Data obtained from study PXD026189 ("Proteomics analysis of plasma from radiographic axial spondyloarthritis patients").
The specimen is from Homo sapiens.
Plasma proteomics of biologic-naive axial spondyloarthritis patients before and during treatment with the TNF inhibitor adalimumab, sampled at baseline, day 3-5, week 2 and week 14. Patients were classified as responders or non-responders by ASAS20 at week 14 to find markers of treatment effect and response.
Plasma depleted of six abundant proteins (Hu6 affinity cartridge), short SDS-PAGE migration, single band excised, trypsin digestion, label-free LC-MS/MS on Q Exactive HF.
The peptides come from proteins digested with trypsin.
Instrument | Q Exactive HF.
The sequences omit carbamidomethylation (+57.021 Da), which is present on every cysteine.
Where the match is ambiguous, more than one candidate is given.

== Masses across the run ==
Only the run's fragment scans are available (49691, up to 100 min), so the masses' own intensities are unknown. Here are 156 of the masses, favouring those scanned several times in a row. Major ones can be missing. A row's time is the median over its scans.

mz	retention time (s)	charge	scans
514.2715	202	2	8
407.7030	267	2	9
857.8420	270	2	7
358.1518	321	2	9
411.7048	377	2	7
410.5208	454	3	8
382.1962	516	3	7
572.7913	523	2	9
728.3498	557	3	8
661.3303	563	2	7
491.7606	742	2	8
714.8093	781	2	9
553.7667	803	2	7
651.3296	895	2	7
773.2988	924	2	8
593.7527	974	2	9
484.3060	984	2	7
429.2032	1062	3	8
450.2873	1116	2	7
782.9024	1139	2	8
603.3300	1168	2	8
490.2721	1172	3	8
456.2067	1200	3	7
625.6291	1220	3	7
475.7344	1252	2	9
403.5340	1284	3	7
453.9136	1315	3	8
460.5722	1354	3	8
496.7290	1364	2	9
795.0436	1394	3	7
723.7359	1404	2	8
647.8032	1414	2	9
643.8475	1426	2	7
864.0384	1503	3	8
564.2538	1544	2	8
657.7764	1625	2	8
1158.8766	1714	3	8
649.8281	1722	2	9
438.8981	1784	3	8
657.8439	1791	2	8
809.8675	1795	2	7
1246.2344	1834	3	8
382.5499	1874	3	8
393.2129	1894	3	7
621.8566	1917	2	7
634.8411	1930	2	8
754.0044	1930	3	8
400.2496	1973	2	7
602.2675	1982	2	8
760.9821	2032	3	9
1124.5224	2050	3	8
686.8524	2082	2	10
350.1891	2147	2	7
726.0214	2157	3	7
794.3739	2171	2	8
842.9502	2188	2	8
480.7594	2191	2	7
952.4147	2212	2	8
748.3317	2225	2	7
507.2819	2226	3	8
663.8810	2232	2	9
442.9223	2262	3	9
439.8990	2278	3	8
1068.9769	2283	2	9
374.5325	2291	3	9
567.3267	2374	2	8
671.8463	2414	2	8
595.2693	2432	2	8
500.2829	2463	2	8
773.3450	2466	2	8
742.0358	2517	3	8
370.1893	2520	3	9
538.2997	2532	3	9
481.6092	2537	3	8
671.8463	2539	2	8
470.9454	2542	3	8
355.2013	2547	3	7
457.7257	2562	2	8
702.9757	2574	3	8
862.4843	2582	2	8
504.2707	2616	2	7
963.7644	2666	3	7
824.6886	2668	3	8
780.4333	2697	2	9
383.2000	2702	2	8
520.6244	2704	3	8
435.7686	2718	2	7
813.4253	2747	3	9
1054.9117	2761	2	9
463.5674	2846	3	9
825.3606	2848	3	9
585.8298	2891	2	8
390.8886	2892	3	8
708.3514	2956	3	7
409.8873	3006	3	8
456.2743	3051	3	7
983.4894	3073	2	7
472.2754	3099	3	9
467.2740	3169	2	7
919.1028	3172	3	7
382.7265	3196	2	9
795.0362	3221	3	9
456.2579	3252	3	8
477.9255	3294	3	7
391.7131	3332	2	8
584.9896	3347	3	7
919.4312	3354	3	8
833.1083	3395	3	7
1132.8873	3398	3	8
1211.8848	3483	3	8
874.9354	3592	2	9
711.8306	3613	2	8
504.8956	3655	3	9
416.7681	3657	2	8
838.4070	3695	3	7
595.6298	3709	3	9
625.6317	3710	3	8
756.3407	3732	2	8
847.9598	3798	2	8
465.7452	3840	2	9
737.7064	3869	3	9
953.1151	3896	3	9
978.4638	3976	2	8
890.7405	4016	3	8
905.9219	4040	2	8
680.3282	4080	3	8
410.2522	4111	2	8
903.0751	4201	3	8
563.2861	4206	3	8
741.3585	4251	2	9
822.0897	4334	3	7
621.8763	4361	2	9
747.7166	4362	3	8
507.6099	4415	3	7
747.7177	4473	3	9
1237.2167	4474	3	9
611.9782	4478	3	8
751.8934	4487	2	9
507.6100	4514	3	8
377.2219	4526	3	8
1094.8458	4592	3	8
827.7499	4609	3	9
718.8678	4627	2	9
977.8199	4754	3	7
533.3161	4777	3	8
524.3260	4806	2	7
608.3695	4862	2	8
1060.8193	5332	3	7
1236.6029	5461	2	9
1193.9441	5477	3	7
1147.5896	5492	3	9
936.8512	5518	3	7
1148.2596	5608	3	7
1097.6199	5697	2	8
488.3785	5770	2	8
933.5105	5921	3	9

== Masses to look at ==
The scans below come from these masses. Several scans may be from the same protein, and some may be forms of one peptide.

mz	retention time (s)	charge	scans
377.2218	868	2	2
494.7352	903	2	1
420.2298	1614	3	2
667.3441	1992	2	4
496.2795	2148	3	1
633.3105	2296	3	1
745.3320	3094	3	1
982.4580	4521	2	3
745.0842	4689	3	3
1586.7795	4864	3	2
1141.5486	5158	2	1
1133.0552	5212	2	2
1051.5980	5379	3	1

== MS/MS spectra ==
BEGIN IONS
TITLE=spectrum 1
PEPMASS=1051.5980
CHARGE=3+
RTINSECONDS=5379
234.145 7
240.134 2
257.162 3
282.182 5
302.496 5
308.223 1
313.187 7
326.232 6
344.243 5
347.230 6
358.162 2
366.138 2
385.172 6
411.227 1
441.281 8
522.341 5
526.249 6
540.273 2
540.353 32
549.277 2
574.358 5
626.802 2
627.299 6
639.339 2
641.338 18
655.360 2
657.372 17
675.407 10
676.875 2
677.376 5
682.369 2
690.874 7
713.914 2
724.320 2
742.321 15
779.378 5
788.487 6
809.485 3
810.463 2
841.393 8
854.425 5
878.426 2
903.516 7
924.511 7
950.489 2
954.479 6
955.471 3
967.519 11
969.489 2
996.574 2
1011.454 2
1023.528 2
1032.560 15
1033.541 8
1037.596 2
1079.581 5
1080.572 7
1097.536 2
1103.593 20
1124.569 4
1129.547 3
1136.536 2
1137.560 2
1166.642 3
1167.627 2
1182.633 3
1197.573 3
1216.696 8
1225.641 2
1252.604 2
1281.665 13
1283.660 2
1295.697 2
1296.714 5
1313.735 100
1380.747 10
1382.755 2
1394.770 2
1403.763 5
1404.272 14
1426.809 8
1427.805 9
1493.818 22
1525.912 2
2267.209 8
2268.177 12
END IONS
Likeliest peptide: none found

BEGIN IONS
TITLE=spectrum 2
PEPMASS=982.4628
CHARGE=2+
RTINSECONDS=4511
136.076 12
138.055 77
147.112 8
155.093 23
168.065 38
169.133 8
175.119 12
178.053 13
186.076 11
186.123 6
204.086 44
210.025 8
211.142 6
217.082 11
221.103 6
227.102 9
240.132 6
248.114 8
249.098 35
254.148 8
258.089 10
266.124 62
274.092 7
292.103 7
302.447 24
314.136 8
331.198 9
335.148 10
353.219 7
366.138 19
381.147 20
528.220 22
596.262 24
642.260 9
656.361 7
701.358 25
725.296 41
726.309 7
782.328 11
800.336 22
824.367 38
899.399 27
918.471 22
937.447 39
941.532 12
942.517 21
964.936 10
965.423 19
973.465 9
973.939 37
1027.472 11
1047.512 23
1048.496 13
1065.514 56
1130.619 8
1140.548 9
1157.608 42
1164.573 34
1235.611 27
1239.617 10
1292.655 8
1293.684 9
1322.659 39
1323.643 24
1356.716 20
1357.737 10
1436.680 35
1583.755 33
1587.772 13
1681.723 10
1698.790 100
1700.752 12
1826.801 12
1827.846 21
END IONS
Likeliest peptide: HQDFNSAVQLVENFCR - 90%
From: Prothrombin (F2, P00734)
Marked peaks: y1+ (175.12), y2+ (335.15), y4+ (596.26), y5+ (725.30), y6+ (824.37), y7+ (937.45), y8+ (1065.51), y9+ (1164.57), y10+ (1235.61), y11+ (1322.66), y12+ (1436.68), y13+ (1583.76), y14+ (1698.79), b2+ (266.12), b3+ (381.15), b4+ (528.22), b5+ (642.26), b7+ (800.34), b8+ (899.40), b9+ (1027.47), b10+ (1140.55), b11+ (1239.62), y8-H2O+ (1047.51), y8-NH3+ (1048.50), b2-H2O+ (248.11), b2-NH3+ (249.10), b7-H2O+ (782.33), prec-H2O++ (973.47), prec-NH3++ (973.94)

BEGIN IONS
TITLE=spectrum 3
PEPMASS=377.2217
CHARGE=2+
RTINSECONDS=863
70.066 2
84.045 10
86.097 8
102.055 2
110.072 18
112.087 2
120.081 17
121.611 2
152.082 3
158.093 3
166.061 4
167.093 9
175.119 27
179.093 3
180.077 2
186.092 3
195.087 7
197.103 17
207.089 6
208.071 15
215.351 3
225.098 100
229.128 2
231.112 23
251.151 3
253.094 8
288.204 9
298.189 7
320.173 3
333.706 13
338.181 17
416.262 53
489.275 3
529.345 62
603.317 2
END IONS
Likeliest peptide: SHVAALR - 90%
From: Serine/threonine-protein kinase TNNI3K (TNNI3K, Q59H18)
Marked peaks: y1+ (175.12), y2+ (288.20), y5+ (529.35), y6++ (333.71), b2+ (225.10), y1-NH3+ (158.09), b2-H2O+ (207.09), a2+ (197.10), imm(L/I) (86.10), imm(H) (110.07), imm(R-NH3) (112.09)

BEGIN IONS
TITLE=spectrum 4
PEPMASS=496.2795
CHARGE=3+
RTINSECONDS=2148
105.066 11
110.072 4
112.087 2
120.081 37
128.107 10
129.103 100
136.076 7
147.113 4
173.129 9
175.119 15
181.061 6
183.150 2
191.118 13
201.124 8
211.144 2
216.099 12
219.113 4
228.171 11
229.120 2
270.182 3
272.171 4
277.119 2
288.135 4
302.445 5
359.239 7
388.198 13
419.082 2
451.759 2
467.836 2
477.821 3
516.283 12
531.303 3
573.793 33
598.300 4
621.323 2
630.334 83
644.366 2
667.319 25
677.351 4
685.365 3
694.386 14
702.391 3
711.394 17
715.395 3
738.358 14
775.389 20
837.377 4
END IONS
Likeliest peptide: VKIDQ[+0.9840]TVEELRR - 99%
From: Apolipoprotein A-IV (APOA4, P06727)
Marked peaks: y1+ (175.12), y5+ (702.39), y7++ (451.76), y8++ (516.28), y9++ (573.79), y10++ (630.33), y11++ (694.39), b2+ (228.17), y5-NH3+ (685.37), y10-H2O++ (621.32), b2-NH3+ (211.14), imm(R-NH3) (112.09)

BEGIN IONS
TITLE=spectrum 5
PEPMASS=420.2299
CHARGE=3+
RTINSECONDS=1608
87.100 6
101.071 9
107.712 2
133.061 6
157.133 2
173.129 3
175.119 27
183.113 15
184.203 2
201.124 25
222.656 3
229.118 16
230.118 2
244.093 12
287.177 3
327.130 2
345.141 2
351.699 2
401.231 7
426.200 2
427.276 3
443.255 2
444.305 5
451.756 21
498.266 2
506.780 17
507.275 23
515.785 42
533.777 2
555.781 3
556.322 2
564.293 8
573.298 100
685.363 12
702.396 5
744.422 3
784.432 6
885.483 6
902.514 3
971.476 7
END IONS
Compared with scan 4, the neutral mass is about 228.15 Da lighter. Recurring here: that scan's y1+, y5+ and y7++.
Likeliest peptide: IDQTVEELRR - 99%
From: Apolipoprotein A-IV (APOA4, P06727)
Marked peaks: y1+ (175.12), y3+ (444.31), y3++ (222.66), y4++ (287.18), y5+ (702.40), y5++ (351.70), y6++ (401.23), y7+ (902.51), y7++ (451.76), y8++ (515.79), y9++ (573.30), b2+ (229.12), y3-NH3+ (427.28), y4-NH3+ (556.32), y5-NH3+ (685.36), y6-NH3+ (784.43), y7-NH3+ (885.48), y8-H2O++ (506.78), y8-NH3++ (507.28), y9-H2O++ (564.29), b9-H2O++ (533.78), a2+ (201.12), DQ internal (244.09), DQT-H2O internal (327.13), DQT internal (345.14), imm(Q) (101.07)

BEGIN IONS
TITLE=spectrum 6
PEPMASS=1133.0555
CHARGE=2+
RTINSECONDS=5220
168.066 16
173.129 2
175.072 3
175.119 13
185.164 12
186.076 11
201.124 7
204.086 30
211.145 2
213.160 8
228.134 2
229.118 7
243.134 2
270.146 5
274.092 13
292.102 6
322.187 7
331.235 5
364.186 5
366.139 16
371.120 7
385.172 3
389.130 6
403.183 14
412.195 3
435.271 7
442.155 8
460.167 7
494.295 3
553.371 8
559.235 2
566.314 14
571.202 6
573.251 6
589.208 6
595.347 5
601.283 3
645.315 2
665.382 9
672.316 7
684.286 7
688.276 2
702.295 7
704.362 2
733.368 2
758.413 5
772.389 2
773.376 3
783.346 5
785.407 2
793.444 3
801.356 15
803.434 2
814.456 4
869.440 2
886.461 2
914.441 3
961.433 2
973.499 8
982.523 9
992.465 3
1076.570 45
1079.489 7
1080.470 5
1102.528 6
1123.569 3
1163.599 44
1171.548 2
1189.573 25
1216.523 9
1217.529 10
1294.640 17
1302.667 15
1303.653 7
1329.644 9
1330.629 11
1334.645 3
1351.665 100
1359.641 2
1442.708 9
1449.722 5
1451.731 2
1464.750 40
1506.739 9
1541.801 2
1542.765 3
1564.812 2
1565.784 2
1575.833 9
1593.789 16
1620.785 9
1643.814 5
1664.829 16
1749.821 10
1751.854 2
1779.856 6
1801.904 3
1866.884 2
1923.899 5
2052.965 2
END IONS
Likeliest peptide: IVEGSDAEIGMSPWQVMLFR - 99%
From: Prothrombin (F2, P00734)
Marked peaks: y1+ (175.12), y2+ (322.19), y3+ (435.27), y4+ (566.31), y5+ (665.38), y6+ (793.44), y8+ (1076.57), y9+ (1163.60), y10+ (1294.64), y11+ (1351.67), y12+ (1464.75), y13+ (1593.79), y14+ (1664.83), y15+ (1779.86), y16+ (1866.88), y17+ (1923.90), y18+ (2052.97), b2+ (213.16), b6+ (601.28), b7+ (672.32), b8+ (801.36), b9+ (914.44), y11-NH3+ (1334.65), b8-H2O+ (783.35), a2+ (185.16), VE-CO internal (201.12), QV internal (228.13), VE internal (229.12), EI internal (243.13), EGSD internal (389.13), PWQ internal (412.20)

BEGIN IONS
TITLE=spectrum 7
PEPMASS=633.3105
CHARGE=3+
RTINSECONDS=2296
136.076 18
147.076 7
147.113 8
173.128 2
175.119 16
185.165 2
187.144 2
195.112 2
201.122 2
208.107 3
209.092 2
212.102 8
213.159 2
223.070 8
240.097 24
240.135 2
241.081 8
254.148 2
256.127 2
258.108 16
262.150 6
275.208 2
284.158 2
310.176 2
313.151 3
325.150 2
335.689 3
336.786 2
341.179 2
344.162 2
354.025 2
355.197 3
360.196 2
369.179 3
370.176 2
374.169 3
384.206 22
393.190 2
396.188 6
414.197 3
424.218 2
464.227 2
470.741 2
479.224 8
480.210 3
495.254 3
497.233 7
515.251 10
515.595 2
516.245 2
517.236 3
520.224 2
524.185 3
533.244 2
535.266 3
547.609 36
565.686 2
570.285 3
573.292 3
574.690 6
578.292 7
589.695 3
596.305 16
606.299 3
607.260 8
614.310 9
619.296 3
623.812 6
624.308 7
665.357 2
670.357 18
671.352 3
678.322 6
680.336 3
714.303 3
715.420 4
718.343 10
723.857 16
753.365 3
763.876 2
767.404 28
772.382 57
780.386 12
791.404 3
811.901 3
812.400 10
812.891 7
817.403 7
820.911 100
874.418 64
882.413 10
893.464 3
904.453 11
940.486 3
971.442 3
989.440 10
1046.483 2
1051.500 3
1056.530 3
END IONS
Likeliest peptide: EQPPSLTRN[+0.9840]GPLSCGQR - 99%
From: Coagulation factor XII (F12, P00748)
Marked peaks: y1+ (175.12), y3+ (360.20), y4+ (520.22), y5+ (607.26), y7+ (817.40), y8+ (874.42), y9+ (989.44), y11++ (623.81), y12++ (680.34), y13++ (723.86), y14++ (772.38), y15++ (820.91), y15+++ (547.61), b2+ (258.11), b7+ (753.37), y9-H2O+ (971.44), y12-H2O++ (671.35), y14-NH3++ (763.88), y15-H2O++ (811.90), y15-NH3++ (812.40), b2-H2O+ (240.10), b2-NH3+ (241.08), SL-CO internal (173.13), PP internal (195.11), SL internal (201.12), GPLS internal (355.20), y11++ isotope (624.31)

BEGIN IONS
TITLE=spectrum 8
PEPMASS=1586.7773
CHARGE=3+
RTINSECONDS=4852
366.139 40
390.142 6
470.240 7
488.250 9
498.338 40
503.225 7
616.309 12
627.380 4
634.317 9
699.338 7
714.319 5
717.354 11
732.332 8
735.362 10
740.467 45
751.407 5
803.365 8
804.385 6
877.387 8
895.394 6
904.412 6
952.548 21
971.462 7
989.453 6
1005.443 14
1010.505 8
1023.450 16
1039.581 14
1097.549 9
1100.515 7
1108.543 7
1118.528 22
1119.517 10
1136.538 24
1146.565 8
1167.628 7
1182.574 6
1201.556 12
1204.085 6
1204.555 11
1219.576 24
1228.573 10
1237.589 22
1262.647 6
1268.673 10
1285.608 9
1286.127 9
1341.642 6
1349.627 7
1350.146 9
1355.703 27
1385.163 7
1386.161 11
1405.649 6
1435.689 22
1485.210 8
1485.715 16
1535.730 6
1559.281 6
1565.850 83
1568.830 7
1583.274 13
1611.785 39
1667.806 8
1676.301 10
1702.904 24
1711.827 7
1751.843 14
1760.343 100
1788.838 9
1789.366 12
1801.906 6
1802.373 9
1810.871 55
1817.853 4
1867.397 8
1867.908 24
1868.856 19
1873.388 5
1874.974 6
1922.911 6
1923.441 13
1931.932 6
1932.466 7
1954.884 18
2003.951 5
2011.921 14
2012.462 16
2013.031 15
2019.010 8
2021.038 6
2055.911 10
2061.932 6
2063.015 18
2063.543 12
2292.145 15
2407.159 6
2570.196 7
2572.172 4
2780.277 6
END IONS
Likeliest peptide: no peptide assigned

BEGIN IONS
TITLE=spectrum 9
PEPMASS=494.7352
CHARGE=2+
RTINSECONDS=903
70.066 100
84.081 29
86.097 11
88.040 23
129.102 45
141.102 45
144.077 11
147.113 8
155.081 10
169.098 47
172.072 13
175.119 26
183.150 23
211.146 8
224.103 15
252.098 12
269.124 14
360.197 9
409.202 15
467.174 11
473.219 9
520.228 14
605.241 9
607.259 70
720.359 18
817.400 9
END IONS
Against scan 7, the neutral mass is about 909.45 Da lighter. Recurring here: that scan's y1+, y3+, y4+, y5+ and y7+.
Likeliest peptide: NGPLSCGQR - 99%
From: Coagulation factor XII (F12, P00748)
Marked peaks: y1+ (175.12), y3+ (360.20), y4+ (520.23), y5+ (607.26), y7+ (817.40), y7++ (409.20), b2+ (172.07), b3+ (269.12), b3-NH3+ (252.10), a2+ (144.08), GP internal (155.08), imm(P) (70.07), imm(L/I) (86.10)

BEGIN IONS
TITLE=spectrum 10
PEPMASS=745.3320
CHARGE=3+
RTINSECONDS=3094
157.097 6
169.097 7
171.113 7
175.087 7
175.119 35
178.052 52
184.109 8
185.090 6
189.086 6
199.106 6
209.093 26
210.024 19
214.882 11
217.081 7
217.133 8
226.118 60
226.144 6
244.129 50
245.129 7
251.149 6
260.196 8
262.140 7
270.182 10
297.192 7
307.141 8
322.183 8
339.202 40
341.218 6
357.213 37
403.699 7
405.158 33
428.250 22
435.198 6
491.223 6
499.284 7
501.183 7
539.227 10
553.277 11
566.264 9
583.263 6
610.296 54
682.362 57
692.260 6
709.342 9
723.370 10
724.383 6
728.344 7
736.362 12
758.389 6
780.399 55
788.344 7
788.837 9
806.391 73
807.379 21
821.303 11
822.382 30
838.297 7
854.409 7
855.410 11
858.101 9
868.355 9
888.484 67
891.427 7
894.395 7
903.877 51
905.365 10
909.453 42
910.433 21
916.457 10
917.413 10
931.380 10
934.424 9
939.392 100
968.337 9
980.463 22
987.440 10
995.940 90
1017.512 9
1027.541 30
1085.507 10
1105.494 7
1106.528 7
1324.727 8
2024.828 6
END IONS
Likeliest peptide: DKLAACLEGNCAEGLGTNYR and a sodium ion in place of a proton (+21.982 Da), position not fixed by the fragments - 90%
From: Prothrombin (F2, P00734)
Marked peaks: y1+ (175.12), y4+ (553.28), y5+ (610.30), y6+ (723.37), y7+ (780.40), y8+ (909.45), y14++ (788.34), y15++ (868.36), y16++ (903.88), y17++ (939.39), y18++ (995.94), b2+ (244.13), b3+ (357.21), b4+ (428.25), b5+ (499.28), b9+ (980.46), y3-NH3+ (435.20), y8-H2O+ (891.43), y18-NH3++ (987.44), b2-H2O+ (226.12), b3-H2O+ (339.20), b10-NH3++ (539.23), GL internal (171.11)

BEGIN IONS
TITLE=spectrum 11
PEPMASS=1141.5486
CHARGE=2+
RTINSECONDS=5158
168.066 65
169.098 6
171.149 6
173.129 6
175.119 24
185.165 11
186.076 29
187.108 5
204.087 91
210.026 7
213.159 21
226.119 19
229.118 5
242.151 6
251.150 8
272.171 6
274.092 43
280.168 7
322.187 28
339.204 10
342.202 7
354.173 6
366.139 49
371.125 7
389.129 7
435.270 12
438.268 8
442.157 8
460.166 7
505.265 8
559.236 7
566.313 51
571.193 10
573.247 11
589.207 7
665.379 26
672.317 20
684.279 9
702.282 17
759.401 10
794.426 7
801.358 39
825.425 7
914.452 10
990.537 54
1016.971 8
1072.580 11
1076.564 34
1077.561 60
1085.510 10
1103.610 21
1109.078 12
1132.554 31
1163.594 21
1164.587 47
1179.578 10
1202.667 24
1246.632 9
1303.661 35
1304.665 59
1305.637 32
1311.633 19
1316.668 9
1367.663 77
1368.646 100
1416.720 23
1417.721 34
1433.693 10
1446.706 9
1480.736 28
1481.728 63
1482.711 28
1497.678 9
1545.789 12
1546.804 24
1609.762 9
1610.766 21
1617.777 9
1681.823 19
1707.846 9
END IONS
Compared with scan 6, the neutral mass is about 16.99 Da heavier. Shared peaks include scan 6's b7+, b8+, b9+, y1+, y2+, y3+, y4+ and y5+. Shifted by that mass: that scan's y10+ to 1311.63, y11+ to 1368.65, y12+ to 1481.73, y13+ to 1610.77, y14+ to 1681.82.
Likeliest peptide: IVEGSDAEIGM[+15.9949]SPWQ[+0.9840]VMLFR - 99%
From: Prothrombin (F2, P00734)
Marked peaks: y1+ (175.12), y2+ (322.19), y3+ (435.27), y4+ (566.31), y5+ (665.38), y6+ (794.43), y8+ (1077.56), y9+ (1164.59), y10+ (1311.63), y11+ (1368.65), y12+ (1481.73), y13+ (1610.77), y14+ (1681.82), b2+ (213.16), b3+ (342.20), b7+ (672.32), b8+ (801.36), b9+ (914.45), y12-CH4SO+ (1417.72), a2+ (185.17), prec-H2O++ (1132.55), EGSD internal (389.13)

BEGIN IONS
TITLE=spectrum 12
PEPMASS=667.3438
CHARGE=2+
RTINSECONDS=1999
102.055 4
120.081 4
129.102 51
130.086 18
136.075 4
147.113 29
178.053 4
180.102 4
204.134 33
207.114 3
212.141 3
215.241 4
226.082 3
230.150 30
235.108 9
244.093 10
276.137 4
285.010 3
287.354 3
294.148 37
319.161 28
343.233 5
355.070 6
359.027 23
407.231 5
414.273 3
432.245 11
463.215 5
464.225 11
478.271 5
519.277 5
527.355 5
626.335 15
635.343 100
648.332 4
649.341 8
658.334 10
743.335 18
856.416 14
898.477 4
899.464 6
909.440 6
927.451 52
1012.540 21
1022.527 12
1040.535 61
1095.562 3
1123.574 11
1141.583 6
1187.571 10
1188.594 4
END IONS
Likeliest peptide: ENLDRDIALM[+15.9949]K - 99%
From: Prothrombin (F2, P00734)
Marked peaks: y1+ (147.11), y2+ (294.15), y3+ (407.23), y4+ (478.27), b2+ (244.09), b6+ (743.34), b7+ (856.42), b8+ (927.45), b8++ (464.23), b9+ (1040.54), b10+ (1187.57), y1-H2O+ (129.10), y1-NH3+ (130.09), y2-CH4SO+ (230.15), y2-H2O+ (276.14), y3-CH4SO+ (343.23), y4-CH4SO+ (414.27), y5-CH4SO+ (527.36), b2-H2O+ (226.08), b8-H2O+ (909.44), b9-H2O+ (1022.53), b10-CH4SO+ (1123.57), a1+ (102.06), a9+ (1012.54), prec-CH4SO++ (635.34), prec-H2O++ (658.33)

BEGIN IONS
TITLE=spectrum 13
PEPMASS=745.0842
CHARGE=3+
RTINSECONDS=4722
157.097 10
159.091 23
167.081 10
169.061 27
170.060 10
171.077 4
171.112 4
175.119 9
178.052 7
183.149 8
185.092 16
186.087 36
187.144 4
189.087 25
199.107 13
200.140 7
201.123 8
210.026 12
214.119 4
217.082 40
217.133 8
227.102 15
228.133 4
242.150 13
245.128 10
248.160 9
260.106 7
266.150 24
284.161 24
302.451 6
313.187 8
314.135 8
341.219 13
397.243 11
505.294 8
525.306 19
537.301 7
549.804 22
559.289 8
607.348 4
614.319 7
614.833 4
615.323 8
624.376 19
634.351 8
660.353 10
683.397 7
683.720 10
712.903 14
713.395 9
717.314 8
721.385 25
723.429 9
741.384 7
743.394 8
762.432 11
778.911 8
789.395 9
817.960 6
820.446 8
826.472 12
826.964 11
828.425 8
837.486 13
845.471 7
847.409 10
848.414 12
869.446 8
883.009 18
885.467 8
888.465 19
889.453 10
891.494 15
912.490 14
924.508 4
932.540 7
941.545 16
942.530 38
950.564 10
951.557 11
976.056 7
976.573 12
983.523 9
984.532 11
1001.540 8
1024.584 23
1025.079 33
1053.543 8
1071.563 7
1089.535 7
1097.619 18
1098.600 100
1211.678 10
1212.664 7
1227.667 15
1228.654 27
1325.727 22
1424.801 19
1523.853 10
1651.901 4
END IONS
Likeliest peptide: unidentified

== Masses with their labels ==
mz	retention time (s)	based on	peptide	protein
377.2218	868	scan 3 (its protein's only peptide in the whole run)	SHVAALR	TNNI3K (rests on one peptide)
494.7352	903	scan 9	NGPLSCGQR	F12
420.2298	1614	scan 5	IDQTVEELRR	APOA4
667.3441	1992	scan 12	ENLDRDIALM[+15.9949]K	F2
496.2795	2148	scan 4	VKIDQ[+0.9840]TVEELRR	APOA4
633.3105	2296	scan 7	EQPPSLTRN[+0.9840]GPLSCGQR	F12
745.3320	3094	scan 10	DKLAACLEGNCAEGLGTNYR with a sodium ion in place of a proton (+21.982 Da); the site is not settled	F2
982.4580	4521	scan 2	HQDFNSAVQLVENFCR	F2
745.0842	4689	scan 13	unknown	-
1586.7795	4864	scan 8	unknown	-
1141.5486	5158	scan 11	IVEGSDAEIGM[+15.9949]SPWQ[+0.9840]VMLFR	F2
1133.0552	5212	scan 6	IVEGSDAEIGMSPWQVMLFR	F2
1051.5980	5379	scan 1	unknown	-

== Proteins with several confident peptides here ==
- Scans 2, 6, 10, 11 and 12: 4 peptides of Prothrombin (F2, P00734). These scans cover residues 98-117, 248-263, 364-383 and 457-467 of its 622 residues.
- Scans 4 and 5: 2 peptides of Apolipoprotein A-IV (APOA4, P06727). These scans cover residues 210-221 of its 396 residues.
- Scans 7 and 9: 2 peptides of Coagulation factor XII (F12, P00748). These scans cover residues 346-362 of its 615 residues.